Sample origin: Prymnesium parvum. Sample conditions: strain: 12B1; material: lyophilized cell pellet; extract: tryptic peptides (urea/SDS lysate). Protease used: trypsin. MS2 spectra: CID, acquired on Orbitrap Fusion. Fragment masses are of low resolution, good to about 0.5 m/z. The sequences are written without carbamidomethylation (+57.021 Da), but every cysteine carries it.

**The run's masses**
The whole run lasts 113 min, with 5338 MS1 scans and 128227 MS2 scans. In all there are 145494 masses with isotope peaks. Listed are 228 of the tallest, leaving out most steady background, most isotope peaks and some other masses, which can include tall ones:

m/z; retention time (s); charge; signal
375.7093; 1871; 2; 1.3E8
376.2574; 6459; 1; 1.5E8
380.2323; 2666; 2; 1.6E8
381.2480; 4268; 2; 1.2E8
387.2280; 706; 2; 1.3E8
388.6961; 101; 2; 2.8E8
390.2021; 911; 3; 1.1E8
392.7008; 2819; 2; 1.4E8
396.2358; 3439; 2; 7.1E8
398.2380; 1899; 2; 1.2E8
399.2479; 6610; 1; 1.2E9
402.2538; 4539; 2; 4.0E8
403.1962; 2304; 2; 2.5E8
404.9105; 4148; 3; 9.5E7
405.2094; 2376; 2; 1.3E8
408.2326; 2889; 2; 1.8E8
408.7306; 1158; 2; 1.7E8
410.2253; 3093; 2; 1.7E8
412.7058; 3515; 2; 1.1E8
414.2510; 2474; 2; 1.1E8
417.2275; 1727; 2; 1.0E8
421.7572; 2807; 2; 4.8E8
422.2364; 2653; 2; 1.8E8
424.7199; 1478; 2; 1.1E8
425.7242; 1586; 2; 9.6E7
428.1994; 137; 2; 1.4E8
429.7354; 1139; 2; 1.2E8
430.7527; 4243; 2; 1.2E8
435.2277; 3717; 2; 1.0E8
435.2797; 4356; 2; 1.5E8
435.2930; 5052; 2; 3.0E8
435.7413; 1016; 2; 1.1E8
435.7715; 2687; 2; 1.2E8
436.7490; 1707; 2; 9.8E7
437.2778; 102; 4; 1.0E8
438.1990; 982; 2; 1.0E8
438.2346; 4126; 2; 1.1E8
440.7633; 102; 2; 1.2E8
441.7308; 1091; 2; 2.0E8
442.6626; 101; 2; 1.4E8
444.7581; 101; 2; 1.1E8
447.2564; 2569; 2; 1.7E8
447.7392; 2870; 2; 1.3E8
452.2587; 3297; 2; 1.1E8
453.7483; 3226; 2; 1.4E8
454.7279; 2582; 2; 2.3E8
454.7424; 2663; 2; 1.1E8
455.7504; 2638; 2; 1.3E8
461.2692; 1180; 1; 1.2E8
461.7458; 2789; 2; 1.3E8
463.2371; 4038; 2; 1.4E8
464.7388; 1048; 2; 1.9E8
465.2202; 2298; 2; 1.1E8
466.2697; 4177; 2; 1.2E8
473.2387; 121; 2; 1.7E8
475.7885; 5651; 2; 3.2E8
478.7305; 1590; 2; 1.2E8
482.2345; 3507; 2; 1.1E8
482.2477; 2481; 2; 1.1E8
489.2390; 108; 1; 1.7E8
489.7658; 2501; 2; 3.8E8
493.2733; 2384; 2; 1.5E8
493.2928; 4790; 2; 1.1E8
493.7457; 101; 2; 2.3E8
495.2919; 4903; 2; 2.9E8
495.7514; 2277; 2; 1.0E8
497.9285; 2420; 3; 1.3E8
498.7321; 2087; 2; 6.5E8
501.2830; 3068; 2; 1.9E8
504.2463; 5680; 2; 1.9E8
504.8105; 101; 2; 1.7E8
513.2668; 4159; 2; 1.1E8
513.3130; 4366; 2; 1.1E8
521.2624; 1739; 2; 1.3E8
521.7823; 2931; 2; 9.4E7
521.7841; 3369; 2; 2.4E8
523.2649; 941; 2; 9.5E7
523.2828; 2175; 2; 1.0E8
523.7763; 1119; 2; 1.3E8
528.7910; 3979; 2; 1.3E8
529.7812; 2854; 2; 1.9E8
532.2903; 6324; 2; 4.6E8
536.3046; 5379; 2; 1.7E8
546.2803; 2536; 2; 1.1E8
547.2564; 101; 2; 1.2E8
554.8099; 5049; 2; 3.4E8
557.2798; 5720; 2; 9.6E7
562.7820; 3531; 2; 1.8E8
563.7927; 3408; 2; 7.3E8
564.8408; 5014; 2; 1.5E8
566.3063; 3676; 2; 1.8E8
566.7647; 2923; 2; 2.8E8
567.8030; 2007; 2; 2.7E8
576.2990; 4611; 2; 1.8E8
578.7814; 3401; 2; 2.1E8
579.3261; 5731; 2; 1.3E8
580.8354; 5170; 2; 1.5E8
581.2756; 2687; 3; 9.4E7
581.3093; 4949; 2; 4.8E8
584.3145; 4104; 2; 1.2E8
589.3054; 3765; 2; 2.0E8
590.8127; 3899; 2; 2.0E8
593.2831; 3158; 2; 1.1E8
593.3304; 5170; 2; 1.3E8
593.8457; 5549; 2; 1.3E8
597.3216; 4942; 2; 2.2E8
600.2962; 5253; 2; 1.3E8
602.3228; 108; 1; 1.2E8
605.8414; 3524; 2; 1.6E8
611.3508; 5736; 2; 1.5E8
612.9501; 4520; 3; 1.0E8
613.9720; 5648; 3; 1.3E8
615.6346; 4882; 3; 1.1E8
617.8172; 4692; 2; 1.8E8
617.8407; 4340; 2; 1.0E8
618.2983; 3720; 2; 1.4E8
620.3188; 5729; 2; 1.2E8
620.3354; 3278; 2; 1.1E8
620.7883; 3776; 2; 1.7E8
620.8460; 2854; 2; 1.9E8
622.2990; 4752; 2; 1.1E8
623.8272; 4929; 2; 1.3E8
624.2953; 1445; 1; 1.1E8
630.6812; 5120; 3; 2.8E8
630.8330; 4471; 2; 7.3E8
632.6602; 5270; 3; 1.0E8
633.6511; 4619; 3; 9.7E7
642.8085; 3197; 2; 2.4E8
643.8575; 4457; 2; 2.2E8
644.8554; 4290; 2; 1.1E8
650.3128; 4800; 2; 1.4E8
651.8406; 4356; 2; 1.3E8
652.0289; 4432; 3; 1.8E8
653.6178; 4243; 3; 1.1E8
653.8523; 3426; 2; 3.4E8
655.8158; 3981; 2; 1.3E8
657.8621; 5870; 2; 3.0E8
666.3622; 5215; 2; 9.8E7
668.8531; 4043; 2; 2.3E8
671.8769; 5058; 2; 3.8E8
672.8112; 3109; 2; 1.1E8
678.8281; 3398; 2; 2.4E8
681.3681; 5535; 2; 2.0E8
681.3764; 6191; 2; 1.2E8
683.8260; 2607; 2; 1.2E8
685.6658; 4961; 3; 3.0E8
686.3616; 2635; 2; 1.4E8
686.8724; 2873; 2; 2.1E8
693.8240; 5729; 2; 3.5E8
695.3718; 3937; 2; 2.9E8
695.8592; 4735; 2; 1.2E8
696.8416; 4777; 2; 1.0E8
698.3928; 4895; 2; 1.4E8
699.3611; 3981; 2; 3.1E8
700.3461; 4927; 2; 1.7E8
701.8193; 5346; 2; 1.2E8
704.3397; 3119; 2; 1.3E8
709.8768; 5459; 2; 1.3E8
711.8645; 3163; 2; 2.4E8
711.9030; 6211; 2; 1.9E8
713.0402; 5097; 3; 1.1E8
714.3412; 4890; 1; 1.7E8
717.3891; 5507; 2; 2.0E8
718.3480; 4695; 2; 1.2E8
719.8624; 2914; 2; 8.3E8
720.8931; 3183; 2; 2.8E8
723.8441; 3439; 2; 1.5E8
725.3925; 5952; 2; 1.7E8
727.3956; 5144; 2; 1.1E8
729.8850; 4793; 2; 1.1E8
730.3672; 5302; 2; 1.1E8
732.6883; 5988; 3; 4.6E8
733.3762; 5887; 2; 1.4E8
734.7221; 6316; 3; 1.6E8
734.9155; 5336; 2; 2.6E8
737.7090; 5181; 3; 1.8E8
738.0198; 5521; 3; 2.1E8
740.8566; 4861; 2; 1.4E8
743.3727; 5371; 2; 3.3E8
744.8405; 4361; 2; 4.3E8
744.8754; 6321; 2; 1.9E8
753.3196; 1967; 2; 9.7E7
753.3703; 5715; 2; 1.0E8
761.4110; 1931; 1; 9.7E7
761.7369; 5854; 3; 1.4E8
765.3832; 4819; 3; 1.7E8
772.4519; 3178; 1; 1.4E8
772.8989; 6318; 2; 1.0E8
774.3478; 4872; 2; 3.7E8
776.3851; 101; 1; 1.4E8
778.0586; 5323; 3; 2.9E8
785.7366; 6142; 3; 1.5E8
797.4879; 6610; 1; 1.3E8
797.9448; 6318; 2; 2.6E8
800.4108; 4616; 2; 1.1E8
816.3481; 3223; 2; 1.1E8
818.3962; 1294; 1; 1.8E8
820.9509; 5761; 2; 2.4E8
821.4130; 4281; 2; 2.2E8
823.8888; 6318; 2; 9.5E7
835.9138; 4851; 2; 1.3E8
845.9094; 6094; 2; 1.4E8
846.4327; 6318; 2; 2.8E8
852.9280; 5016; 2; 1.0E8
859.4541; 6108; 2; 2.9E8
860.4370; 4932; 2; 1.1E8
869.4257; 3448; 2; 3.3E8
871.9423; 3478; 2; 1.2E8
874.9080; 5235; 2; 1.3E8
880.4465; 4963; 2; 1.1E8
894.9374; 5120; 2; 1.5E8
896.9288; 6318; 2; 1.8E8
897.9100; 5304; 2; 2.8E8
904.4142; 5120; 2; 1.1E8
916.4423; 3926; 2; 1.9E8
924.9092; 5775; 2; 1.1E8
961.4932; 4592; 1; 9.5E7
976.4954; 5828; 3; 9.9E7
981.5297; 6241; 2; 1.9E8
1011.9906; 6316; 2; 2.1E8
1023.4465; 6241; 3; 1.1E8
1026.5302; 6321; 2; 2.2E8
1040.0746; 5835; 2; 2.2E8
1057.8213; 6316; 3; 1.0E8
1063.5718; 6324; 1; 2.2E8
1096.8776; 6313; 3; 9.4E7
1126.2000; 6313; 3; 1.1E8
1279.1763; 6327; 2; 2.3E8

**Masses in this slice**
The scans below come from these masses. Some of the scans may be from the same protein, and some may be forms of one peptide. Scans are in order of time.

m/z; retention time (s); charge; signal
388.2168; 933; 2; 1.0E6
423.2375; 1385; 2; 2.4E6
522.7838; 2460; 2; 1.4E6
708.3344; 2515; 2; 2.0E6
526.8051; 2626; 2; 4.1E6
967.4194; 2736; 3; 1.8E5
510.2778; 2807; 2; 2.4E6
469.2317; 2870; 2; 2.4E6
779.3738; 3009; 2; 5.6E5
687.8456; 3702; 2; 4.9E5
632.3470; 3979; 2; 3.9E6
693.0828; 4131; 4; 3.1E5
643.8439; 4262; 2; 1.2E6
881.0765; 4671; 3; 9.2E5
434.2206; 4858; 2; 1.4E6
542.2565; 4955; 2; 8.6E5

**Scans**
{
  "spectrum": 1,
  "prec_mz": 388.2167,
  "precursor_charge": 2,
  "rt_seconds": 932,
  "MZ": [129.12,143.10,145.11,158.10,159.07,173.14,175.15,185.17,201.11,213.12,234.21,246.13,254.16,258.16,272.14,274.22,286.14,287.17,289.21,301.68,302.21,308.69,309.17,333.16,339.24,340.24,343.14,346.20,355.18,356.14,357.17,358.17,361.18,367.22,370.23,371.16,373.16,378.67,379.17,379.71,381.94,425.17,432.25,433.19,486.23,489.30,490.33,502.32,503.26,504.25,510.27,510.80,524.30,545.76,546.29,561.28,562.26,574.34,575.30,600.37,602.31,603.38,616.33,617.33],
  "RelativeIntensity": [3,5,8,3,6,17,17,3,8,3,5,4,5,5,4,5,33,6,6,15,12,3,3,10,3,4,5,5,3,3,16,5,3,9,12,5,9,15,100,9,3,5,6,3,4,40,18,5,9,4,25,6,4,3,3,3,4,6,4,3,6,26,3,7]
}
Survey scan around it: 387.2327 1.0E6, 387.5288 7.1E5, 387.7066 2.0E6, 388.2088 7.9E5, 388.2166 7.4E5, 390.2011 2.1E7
Rank 1: TATVEVR, probability 85%; TAVTEVR, probability 5%
The peaks leave doubt about the order of one residue pair.
Protein: Glutamyl-tRNA reductase (AB1Y20_010483, A0AB34IS26)
Interpreted peaks under the best match:
- a2, 145.11
- b2, 173.14
- y1, 175.15
- a3, 246.13
- y5^2, 302.21
- b4-H2O, 355.18
- b4, 373.16
- p-H2O^2, 379.17
- y5, 603.38

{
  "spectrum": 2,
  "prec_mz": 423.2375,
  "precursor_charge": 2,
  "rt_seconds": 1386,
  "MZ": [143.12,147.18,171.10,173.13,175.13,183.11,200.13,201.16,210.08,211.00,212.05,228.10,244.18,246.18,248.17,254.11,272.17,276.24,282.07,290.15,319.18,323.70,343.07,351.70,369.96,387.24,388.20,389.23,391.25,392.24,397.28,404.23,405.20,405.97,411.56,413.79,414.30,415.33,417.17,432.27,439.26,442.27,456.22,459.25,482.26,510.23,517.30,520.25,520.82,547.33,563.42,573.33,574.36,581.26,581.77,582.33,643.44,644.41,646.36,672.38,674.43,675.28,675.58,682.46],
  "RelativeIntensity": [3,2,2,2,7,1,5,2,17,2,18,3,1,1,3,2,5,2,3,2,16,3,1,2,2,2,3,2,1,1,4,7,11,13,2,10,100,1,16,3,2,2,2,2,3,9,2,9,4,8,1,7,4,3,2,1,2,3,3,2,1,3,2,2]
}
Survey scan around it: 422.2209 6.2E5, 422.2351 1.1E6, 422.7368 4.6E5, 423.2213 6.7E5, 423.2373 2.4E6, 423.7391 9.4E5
Rank 1: QAVDIATK, probability 99%
Protein: Glutamyl-tRNA reductase (AB1Y20_010483, A0AB34IS26)
Interpreted peaks:
- b2, 200.13
- y2, 248.17
- b3-NH3, 282.07
- y3, 319.18
- y6^2, 323.70
- b4-NH3, 397.28
- y4, 432.27
- b5-NH3, 510.23
- y5, 547.33
- b6-NH3, 581.26
- y6, 646.36

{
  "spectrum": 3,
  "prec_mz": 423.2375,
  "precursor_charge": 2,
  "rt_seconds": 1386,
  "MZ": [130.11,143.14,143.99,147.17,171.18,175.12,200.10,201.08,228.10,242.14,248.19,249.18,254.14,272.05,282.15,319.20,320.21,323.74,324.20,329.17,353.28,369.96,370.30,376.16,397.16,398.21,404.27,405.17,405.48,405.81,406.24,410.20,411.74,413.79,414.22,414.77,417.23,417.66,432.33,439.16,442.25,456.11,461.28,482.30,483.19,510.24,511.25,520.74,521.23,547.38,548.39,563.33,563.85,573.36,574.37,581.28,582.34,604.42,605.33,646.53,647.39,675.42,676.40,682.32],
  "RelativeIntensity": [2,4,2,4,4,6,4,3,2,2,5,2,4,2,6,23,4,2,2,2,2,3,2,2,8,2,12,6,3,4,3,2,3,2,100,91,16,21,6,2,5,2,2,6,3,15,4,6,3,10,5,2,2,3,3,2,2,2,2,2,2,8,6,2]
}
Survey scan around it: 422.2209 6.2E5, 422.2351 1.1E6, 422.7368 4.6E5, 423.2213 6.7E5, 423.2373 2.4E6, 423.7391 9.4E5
The same precursor as scan 2 and at about the same time. Shared peaks include scan 2's b2, y2, y3, y4 and y5.
Rank 1: QAVDIATK, probability 99%
Protein: Glutamyl-tRNA reductase (AB1Y20_010483, A0AB34IS26)
Interpreted peaks:
- y1, 147.17
- b2, 200.10
- y2, 248.19
- b3-NH3, 282.15
- y3, 319.20
- b4-NH3, 397.16
- b4-NH3+i, 398.21
- y4, 432.33
- b5-NH3, 510.24
- b5-NH3+i, 511.25
- y5, 547.38
- y5+i, 548.39
- b6-NH3, 581.28
- b7-NH3, 682.32

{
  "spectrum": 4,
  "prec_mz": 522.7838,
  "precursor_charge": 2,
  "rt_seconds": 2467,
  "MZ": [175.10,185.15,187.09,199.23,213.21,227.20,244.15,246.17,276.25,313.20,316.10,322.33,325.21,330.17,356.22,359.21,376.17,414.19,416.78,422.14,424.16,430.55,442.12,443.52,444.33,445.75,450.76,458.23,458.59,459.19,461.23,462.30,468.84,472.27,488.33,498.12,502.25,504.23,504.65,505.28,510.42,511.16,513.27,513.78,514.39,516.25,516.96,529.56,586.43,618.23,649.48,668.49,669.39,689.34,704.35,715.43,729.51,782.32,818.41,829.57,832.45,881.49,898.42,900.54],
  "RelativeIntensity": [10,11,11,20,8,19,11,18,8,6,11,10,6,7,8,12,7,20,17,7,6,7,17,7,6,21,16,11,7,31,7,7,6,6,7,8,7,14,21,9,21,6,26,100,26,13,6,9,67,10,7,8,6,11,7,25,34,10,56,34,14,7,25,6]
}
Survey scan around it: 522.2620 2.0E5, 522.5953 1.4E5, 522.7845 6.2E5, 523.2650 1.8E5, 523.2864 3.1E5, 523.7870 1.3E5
Rank 1: SGANEGGLLVK, probability 99%
Protein: AB hydrolase-1 domain-containing protein (AB1Y20_019542, A0AB34JS29)
Interpreted peaks:
- y2, 246.17
- b4-NH3, 313.20
- b4, 330.17
- y3, 359.21
- b5-NH3, 442.12
- y9^2, 450.76
- b5, 459.19
- y4, 472.27
- b6-H2O, 498.12
- p-H2O^2, 513.78
- b6, 516.25
- y6, 586.43
- y7, 715.43
- b9-NH3, 782.32
- y8, 829.57
- b10-NH3, 881.49
- b10, 898.42
- y9, 900.54

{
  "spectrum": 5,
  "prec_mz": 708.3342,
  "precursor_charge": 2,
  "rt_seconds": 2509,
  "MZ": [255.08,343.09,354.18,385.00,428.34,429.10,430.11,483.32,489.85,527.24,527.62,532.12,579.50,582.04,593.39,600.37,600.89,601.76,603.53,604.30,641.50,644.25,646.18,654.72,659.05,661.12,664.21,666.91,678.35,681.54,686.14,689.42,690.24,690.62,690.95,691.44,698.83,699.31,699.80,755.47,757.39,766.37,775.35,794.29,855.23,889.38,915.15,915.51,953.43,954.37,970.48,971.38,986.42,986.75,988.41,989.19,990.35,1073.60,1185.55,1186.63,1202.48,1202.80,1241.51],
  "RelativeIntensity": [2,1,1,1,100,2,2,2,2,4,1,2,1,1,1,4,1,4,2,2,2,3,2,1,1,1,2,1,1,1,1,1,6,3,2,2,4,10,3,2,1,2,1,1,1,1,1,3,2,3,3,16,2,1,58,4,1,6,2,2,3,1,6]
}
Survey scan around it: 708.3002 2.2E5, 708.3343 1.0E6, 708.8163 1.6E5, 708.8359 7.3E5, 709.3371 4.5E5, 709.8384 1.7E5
Rank 1: NVESACNNVPGVR, probability 99%
Protein: Glutamyl-tRNA reductase (AB1Y20_010483, A0AB34IS26)
Interpreted peaks:
- y4, 428.34
- y5, 527.24
- y11^2, 601.76
- b6-NH3, 644.25
- p-H2O^2, 699.31
- y7, 755.47
- y8, 915.51
- b9-H2O, 970.48
- b9-NH3, 971.38
- b9, 988.41
- y10, 1073.60
- y11-NH3, 1185.55
- y11-NH3+i, 1186.63
- y11, 1202.48
- b12, 1241.51

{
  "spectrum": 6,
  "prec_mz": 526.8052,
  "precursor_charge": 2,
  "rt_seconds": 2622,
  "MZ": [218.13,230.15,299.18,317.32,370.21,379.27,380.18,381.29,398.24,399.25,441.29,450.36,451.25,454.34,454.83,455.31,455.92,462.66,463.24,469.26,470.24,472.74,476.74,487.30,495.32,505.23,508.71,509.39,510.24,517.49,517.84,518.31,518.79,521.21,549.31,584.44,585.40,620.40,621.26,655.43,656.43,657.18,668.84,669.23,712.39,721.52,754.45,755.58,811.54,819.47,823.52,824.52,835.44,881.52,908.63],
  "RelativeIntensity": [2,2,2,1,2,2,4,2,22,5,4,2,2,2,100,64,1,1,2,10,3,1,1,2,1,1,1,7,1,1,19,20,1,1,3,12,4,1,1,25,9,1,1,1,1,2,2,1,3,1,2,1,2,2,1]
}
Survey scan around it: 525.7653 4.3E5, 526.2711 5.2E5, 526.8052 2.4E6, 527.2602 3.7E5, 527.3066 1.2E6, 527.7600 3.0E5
Rank 1: GSPGVAPGLVAK, probability 99%
Protein: nicotinamidase (AB1Y20_003226, A0AB34JDP5)
Interpreted peaks:
- b4, 299.18
- b5-H2O, 380.18
- b5, 398.24
- b5+i, 399.25
- a6, 441.29
- y10^2, 454.83
- b6, 469.26
- p-H2O^2, 517.84
- b7-NH3, 549.31
- y6, 584.44
- y6+i, 585.40
- y7, 655.43
- y7+i, 656.43
- y8, 754.45
- y8+i, 755.58
- y9, 811.54

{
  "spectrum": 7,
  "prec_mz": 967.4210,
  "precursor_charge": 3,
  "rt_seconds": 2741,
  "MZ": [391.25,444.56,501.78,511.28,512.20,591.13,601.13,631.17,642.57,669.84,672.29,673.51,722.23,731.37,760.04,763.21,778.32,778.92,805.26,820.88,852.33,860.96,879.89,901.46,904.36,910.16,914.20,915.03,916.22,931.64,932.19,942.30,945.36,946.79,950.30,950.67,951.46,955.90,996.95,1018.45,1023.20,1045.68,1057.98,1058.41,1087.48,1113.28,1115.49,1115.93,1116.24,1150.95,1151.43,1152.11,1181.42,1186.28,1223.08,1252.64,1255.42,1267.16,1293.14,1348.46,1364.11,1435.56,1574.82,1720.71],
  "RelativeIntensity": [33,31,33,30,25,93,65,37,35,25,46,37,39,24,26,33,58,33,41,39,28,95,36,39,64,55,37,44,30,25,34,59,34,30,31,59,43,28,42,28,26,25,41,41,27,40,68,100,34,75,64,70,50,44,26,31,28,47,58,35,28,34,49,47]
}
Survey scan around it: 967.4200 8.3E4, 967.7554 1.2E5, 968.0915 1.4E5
Rank 1: AEEEAAADATDEGSSERPPPPTTTEGER, probability 90%
Protein: SEC7 domain-containing protein (AB1Y20_001083, A0AB34K9V1)
Interpreted peaks:
- y5, 591.13
- b6, 601.13
- y12^2, 669.84
- b7, 672.29
- y15^2, 820.88
- y17^2, 914.20
- y20^2, 1057.98
- y21^2, 1115.49
- y22^2, 1150.95
- y11, 1181.42
- y23^2, 1186.28

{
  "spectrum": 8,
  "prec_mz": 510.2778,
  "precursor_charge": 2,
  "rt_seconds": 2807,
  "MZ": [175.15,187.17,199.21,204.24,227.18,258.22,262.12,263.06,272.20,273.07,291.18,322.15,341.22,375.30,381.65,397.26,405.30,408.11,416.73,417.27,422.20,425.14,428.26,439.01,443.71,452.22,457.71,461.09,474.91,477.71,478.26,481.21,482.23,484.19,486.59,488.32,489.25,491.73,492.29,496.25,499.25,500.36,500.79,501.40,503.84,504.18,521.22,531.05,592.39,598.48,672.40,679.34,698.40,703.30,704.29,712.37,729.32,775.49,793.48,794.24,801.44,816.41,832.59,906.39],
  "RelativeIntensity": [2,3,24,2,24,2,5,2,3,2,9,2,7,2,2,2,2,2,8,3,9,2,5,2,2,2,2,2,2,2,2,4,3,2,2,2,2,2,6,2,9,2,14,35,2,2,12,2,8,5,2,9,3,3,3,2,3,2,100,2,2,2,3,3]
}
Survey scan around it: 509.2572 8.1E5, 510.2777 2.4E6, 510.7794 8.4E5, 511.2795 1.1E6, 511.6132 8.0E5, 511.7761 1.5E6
Rank 1: LLNSAVMSGK, probability 99%
Protein: Glutamyl-tRNA reductase (AB1Y20_010483, A0AB34IS26)
Interpreted peaks:
- y2-NH3, 187.17
- a2, 199.21
- b2, 227.18
- y3, 291.18
- b3, 341.22
- y8^2, 397.26
- y4, 422.20
- b4, 428.26
- b5-H2O, 481.21
- b5, 499.25
- b5+i, 500.36
- p-H2O^2, 501.40
- y5-NH3, 504.18
- y5, 521.22
- y6, 592.39
- b6, 598.48
- y7, 679.34
- b7-NH3, 712.37
- b7, 729.32
- y8, 793.48
- b8, 816.41
- y9, 906.39

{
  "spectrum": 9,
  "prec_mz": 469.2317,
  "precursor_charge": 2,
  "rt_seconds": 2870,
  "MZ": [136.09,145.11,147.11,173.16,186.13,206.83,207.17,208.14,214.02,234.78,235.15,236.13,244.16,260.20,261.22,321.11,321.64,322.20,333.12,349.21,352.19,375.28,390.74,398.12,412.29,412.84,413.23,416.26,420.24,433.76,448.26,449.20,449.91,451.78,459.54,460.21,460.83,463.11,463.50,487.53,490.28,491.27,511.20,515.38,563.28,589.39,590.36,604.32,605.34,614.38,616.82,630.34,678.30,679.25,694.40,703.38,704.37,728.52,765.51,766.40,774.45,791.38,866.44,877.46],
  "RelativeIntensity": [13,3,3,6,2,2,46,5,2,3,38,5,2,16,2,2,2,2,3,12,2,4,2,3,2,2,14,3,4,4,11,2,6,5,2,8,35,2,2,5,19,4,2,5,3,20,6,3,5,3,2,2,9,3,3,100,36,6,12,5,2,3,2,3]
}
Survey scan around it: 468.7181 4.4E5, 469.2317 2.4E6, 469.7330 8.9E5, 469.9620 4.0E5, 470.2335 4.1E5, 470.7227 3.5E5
Rank 1: AYNVDDLK, probability 99%
Protein: Glutamyl-tRNA reductase (AB1Y20_010483, A0AB34IS26)
Interpreted peaks:
- Imm-Y, 136.09
- y1, 147.11
- a2, 207.17
- b2, 235.15
- y2, 260.20
- b3, 349.21
- y3, 375.28
- a4, 420.24
- y7^2, 433.76
- b4, 448.26
- b4+i, 449.20
- p-H2O^2, 460.21
- y4, 490.28
- y4+i, 491.27
- b5, 563.28
- y5, 589.39
- y5+i, 590.36
- b6, 678.30
- b6+i, 679.25
- y6, 703.38
- y6+i, 704.37
- b7, 791.38

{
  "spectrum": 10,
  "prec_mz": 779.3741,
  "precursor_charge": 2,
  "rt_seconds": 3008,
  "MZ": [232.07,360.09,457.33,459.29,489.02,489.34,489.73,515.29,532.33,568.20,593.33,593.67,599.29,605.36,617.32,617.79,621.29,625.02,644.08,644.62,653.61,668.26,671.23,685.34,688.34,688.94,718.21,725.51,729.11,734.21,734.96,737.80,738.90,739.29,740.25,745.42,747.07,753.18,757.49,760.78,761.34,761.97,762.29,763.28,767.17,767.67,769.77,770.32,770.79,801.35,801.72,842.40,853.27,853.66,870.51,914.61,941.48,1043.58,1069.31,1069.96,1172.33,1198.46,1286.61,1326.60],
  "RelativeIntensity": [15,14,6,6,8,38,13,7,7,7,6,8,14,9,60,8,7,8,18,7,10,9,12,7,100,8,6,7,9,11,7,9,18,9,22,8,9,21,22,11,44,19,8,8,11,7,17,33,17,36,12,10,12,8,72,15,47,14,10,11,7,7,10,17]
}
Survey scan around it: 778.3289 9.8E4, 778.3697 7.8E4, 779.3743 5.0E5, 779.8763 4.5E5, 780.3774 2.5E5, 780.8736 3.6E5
Rank 1: AAENEELLAQEQGR, probability 99%
Protein: SEC7 domain-containing protein (AB1Y20_001083, A0AB34K9V1)
Interpreted peaks:
- y2, 232.07
- y3, 360.09
- y4, 489.34
- b5, 515.29
- y5-H2O, 599.29
- y5, 617.32
- b6 or y11^2, 644.08
- y6-NH3, 671.23
- y6, 688.34
- y13-H2O^2, 734.96
- b7-H2O, 739.29
- b7-NH3, 740.25
- b7, 757.49
- p-H2O^2, 770.32
- y7, 801.35
- a8, 842.40
- b8-NH3, 853.27
- b8, 870.51
- y8, 914.61
- b9, 941.48
- y9, 1043.58
- b11, 1198.46
- y11, 1286.61
- b12, 1326.60

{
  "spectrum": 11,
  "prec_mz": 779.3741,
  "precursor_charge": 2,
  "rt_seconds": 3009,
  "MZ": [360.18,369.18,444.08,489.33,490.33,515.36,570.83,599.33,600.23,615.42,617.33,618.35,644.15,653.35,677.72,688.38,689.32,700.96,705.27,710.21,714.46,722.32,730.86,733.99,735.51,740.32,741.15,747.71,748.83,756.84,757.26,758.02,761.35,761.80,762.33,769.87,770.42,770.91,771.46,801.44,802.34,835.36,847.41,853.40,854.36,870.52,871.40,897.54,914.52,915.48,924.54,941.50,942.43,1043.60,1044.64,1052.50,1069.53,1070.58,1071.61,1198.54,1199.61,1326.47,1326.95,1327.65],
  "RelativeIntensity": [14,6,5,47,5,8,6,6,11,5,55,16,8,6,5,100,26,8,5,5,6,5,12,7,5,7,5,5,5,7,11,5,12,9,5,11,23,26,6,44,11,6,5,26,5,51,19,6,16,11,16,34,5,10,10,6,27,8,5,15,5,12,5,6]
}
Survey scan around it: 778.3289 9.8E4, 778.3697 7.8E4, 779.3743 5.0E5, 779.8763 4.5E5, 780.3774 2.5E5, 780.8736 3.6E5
Same precursor as scan 10 and at about the same time. Recurring here: scan 10's b11, y3, y4, y5, y6, y7, y8 and y9.
Rank 1: AAENEELLAQEQGR, probability 99%
Protein: SEC7 domain-containing protein (AB1Y20_001083, A0AB34K9V1)
Interpreted peaks:
- y3, 360.18
- b4-NH3, 369.18
- y4, 489.33
- y4+i, 490.33
- b5, 515.36
- y5-H2O, 599.33
- y5-NH3, 600.23
- y5, 617.33
- y5+i, 618.35
- y6, 688.38
- y6+i, 689.32
- b7-NH3, 740.32
- b7, 757.26
- p-H2O^2, 770.42
- y7, 801.44
- y7+i, 802.34
- b8-NH3, 853.40
- b8-NH3+i, 854.36
- b8, 870.52
- b8+i, 871.40
- y8-NH3, 897.54
- y8, 914.52
- y8+i, 915.48
- b9-NH3, 924.54
- b9, 941.50
- b9+i, 942.43
- y9, 1043.60
- b10-NH3, 1052.50
- b10, 1069.53
- b10+i, 1070.58
- b11, 1198.54
- b11+i, 1199.61

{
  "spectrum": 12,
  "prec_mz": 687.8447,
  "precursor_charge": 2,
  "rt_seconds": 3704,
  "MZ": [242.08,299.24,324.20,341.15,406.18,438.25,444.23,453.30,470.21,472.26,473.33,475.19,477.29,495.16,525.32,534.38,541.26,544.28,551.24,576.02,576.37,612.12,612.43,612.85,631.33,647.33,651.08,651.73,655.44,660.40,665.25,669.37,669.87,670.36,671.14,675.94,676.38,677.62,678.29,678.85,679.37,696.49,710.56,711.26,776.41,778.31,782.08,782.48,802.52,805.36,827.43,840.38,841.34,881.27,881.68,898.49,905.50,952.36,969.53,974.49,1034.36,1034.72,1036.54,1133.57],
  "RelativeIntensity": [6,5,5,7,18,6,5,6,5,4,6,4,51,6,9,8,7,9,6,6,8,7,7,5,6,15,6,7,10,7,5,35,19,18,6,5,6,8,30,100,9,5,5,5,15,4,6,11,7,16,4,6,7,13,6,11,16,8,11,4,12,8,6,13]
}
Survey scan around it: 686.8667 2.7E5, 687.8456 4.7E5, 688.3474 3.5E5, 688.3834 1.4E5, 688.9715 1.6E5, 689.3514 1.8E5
Rank 1: QLVEEEAVACVK, probability 99%
Protein: AB hydrolase-1 domain-containing protein (AB1Y20_019542, A0AB34JS29)
Interpreted peaks:
- b2, 242.08
- b3, 341.15
- y3, 406.18
- b4, 470.21
- y4, 477.29
- y5, 576.37
- y6, 647.33
- p-H2O^2, 678.85
- b6-NH3, 711.26
- y7, 776.41
- b7-NH3, 782.48
- b8, 898.49
- y8, 905.50
- b9, 969.53
- y10, 1133.57

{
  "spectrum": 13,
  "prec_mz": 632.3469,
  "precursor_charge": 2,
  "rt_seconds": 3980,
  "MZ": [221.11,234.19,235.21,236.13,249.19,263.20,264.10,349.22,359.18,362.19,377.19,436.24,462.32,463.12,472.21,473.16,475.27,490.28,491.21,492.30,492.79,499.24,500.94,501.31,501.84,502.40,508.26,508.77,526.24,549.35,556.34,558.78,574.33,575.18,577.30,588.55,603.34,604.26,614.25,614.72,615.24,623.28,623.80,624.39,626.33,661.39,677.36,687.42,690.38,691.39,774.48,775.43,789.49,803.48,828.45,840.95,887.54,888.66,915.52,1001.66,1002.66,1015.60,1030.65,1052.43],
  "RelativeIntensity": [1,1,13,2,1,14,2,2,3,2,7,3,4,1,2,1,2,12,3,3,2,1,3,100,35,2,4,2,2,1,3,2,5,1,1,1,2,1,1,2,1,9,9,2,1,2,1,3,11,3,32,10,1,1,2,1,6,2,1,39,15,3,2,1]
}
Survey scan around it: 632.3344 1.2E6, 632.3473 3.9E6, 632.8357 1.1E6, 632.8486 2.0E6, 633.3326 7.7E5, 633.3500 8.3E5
Rank 1: YVPTISQLQSK, probability 99%
Protein: Glutamyl-tRNA reductase (AB1Y20_010483, A0AB34IS26)
Interpreted peaks:
- a2, 235.21
- b2, 263.20
- y4, 475.27
- y9-H2O^2, 492.30
- y9^2, 501.31
- b5-H2O, 556.34
- b5, 574.33
- b5+i, 575.18
- p-H2O^2, 623.28
- y6, 690.38
- y6+i, 691.39
- y8-NH3, 887.54
- y8-NH3+i, 888.66
- y9, 1001.66
- y9+i, 1002.66

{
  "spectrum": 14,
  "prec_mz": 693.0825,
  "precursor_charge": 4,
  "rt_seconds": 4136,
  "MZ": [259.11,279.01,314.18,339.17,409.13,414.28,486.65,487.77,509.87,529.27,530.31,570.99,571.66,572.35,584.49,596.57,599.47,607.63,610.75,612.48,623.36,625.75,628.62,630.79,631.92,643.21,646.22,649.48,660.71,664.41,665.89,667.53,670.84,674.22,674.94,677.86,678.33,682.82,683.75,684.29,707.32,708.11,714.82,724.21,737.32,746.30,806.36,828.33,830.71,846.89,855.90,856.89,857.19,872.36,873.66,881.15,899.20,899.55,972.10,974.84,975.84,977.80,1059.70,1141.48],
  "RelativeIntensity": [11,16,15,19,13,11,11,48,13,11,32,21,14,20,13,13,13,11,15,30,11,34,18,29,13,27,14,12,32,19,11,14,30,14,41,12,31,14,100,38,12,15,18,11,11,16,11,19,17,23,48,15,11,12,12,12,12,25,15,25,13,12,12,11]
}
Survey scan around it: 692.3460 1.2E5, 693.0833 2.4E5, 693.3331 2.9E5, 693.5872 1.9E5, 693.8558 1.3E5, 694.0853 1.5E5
Rank 1: SLLTDPNCASPANPEAAHLYQTDRK, probability 90%
Protein: UBC core domain-containing protein (AB1Y20_021076, A0AB34JJD6)
Interpreted peaks:
- b3, 314.18
- b5, 530.31
- y12^2, 714.82
- y16^2, 899.55

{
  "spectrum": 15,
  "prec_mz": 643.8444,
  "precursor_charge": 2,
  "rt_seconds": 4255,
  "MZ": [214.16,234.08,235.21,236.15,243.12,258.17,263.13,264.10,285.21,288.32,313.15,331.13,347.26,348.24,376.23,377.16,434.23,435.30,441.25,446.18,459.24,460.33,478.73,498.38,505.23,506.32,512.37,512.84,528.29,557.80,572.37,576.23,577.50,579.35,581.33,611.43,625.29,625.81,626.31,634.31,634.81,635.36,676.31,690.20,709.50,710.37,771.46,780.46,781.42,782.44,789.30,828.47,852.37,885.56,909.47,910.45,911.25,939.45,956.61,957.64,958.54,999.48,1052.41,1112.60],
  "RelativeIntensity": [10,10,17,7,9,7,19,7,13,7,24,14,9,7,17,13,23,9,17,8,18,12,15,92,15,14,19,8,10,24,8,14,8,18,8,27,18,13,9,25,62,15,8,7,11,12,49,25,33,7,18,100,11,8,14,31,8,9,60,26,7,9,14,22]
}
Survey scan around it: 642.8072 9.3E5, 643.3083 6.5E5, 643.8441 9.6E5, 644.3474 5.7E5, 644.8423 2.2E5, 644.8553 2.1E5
Rank 1: SGSVQGCLPIIR, probability 99%
Protein: Uncharacterized protein (AB1Y20_020175, A0AB34JST7)
Interpreted peaks:
- b3-H2O, 214.16
- y2, 288.32
- b4-H2O, 313.15
- b4, 331.13
- b5-H2O, 441.25
- b5, 459.24
- y4, 498.38
- y9^2, 528.29
- y5, 611.43
- p-H2O^2, 634.81
- b7, 676.31
- y6, 771.46
- b8, 789.30
- y7, 828.47
- y8, 956.61
- y8+i, 957.64
- b10, 999.48
- b11, 1112.60

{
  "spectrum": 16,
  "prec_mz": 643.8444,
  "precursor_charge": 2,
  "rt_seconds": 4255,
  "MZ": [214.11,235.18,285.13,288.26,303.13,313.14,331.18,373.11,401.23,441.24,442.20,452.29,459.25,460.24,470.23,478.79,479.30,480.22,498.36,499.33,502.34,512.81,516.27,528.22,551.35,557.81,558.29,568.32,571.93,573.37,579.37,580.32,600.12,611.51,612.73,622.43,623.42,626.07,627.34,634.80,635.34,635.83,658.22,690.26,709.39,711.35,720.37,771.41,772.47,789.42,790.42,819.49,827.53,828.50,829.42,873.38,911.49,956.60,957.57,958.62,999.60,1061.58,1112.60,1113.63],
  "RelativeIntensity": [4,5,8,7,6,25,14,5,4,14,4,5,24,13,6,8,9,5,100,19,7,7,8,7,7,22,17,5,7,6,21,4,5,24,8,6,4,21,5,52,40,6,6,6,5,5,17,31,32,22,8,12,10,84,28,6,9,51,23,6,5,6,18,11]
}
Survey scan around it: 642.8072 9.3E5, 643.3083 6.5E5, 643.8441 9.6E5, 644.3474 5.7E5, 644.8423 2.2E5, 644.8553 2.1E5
Same precursor as scan 15 and at about the same time. Recurring here: that scan's b10, b11, y2, y4, y5, y6, y7 and y8.
Rank 1: SGSVQGCLPIIR, probability 99%
Protein: Uncharacterized protein (AB1Y20_020175, A0AB34JST7)
Interpreted peaks:
- b3-H2O, 214.11
- y2, 288.26
- a4, 303.13
- b4-H2O, 313.14
- b4, 331.18
- y3, 401.23
- b5-H2O, 441.24
- b5, 459.25
- y8^2, 478.79
- y4, 498.36
- y4+i, 499.33
- b6, 516.27
- y10^2, 571.93
- y5, 611.51
- p-H2O^2, 634.80
- b7-H2O, 658.22
- y6, 771.41
- b8, 789.42
- b8+i, 790.42
- y7, 828.50
- y7+i, 829.42
- y8, 956.60
- y8+i, 957.57
- b10, 999.60
- b11, 1112.60
- b11+i, 1113.63

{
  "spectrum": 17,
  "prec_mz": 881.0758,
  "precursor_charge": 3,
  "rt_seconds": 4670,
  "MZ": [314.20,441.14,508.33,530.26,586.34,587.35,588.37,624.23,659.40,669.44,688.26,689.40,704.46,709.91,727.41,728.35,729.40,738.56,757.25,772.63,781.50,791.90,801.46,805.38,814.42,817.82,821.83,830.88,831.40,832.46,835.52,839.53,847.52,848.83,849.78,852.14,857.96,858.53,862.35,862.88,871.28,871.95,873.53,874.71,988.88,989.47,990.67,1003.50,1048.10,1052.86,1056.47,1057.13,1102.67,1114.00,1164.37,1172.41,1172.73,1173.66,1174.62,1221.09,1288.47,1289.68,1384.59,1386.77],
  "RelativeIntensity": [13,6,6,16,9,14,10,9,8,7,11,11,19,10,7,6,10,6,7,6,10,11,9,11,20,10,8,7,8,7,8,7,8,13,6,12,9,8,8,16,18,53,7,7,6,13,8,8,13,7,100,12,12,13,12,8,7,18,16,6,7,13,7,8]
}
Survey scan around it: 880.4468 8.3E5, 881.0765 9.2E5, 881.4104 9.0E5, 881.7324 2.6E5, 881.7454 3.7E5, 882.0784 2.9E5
Relative to scan 14, this peptide measures about 128.10 Da lighter. Recurring here: that scan's b3 and b5. Moved by the same mass, divided by the ion's charge: that scan's y16^2 to 835.52 (y15^2 here).
Rank 1: SLLTDPNCASPANPEAAHLYQTDR, probability 90%
Protein: UBC core domain-containing protein (AB1Y20_021076, A0AB34JJD6)
Interpreted peaks:
- b3, 314.20
- b5, 530.26
- y14^2, 791.90
- y22^3, 814.42
- y15^2, 835.52
- y23^3, 852.14
- y16^2, 871.28
- y8, 1003.50
- y19^2, 1056.47
- y20^2, 1114.00
- y21^2, 1164.37
- y22^2, 1221.09

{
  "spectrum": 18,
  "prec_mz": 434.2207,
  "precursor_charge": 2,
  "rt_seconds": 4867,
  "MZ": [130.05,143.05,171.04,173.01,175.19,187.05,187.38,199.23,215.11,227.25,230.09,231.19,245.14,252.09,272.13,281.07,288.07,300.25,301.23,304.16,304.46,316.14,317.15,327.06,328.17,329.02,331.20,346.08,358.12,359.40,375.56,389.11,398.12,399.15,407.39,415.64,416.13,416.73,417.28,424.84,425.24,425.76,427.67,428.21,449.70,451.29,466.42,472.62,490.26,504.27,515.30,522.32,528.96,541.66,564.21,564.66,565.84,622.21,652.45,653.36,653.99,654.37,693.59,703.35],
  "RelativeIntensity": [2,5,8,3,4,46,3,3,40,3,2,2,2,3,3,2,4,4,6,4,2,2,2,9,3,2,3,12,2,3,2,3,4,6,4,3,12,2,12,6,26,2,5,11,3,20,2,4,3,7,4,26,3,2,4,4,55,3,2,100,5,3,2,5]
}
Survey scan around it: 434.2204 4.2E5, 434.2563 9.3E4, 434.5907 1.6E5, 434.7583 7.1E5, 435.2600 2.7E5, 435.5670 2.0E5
Rank 1: DVMAYLR, probability 99%
Protein: Glutamyl-tRNA reductase (AB1Y20_010483, A0AB34IS26)
Interpreted peaks:
- y1, 175.19
- a2, 187.05
- b2, 215.11
- y5^2, 327.06
- b3, 346.08
- b4-H2O, 399.15
- b4, 417.28
- p-H2O^2, 425.24
- y3, 451.29
- y4, 522.32
- y5, 653.36

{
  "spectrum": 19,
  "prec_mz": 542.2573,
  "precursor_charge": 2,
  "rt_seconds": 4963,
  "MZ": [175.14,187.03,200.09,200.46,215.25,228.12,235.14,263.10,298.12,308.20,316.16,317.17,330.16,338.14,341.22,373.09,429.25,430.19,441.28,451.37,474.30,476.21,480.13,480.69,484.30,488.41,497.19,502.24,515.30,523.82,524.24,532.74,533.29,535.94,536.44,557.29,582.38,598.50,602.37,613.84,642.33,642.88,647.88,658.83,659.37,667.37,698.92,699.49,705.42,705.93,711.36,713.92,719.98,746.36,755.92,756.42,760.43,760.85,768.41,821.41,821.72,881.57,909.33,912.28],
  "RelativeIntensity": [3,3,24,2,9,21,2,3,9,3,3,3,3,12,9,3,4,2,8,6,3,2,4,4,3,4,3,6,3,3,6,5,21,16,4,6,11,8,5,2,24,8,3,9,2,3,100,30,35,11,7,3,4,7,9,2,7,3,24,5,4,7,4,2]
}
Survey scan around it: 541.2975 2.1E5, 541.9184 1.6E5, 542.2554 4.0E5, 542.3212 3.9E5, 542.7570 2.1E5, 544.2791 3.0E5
Rank 1: DSLGEMLYR, probability 99%
Protein: nicotinamidase (AB1Y20_003226, A0AB34JDP5)
Interpreted peaks:
- b3-H2O, 298.12
- b3, 316.16
- y2, 338.14
- y7^2, 441.28
- y3, 451.37
- a5, 474.30
- b5-H2O, 484.30
- b5, 502.24
- p-H2O^2, 533.29
- y4, 582.38
- y5, 711.36
- b7, 746.36
- y6, 768.41
- y7, 881.57

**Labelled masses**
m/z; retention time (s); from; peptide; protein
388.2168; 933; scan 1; TATVEVR; Glutamyl-tRNA reductase (A0AB34IS26)
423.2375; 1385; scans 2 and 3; QAVDIATK; Glutamyl-tRNA reductase (A0AB34IS26)
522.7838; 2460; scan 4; SGANEGGLLVK; AB hydrolase-1 domain-containing protein (A0AB34JS29)
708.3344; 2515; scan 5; NVESACNNVPGVR; Glutamyl-tRNA reductase (A0AB34IS26)
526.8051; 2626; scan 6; GSPGVAPGLVAK; nicotinamidase (A0AB34JDP5)
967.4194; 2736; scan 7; AEEEAAADATDEGSSERPPPPTTTEGER; SEC7 domain-containing protein (A0AB34K9V1)
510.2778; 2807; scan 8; LLNSAVMSGK; Glutamyl-tRNA reductase (A0AB34IS26)
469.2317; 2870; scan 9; AYNVDDLK; Glutamyl-tRNA reductase (A0AB34IS26)
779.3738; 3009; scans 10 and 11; AAENEELLAQEQGR; SEC7 domain-containing protein (A0AB34K9V1)
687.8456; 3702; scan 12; QLVEEEAVACVK; AB hydrolase-1 domain-containing protein (A0AB34JS29)
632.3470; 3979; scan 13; YVPTISQLQSK; Glutamyl-tRNA reductase (A0AB34IS26)
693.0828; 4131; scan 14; SLLTDPNCASPANPEAAHLYQTDRK; UBC core domain-containing protein (A0AB34JJD6)
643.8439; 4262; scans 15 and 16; SGSVQGCLPIIR; Uncharacterized protein (A0AB34JST7)
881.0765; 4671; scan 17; SLLTDPNCASPANPEAAHLYQTDR; UBC core domain-containing protein (A0AB34JJD6)
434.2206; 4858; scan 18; DVMAYLR; Glutamyl-tRNA reductase (A0AB34IS26)
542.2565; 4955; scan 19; DSLGEMLYR; nicotinamidase (A0AB34JDP5)

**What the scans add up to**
- Scans 1, 2, 3, 5, 8, 9, 13 and 18: 7 peptides of Glutamyl-tRNA reductase (AB1Y20_010483, A0AB34IS26). These scans cover residues 106-112, 162-168, 248-257, 404-424, 461-471 and 497-504 of its 541 residues.
- Scans 4 and 12: 2 peptides of AB hydrolase-1 domain-containing protein (AB1Y20_019542, A0AB34JS29). These scans cover residues 117-127 and 170-181 of its 463 residues.
- Scans 6 and 19: 2 peptides of nicotinamidase (AB1Y20_003226, A0AB34JDP5). These scans cover residues 258-269 and 460-468 of its 1463 residues.
- Scans 7, 10 and 11: 2 peptides of SEC7 domain-containing protein (AB1Y20_001083, A0AB34K9V1). These scans cover residues 563-590 and 1032-1045 of its 1549 residues.
- Scans 14 and 17: 2 peptides of UBC core domain-containing protein (AB1Y20_021076, A0AB34JJD6). These scans cover residues 113-137 of its 153 residues.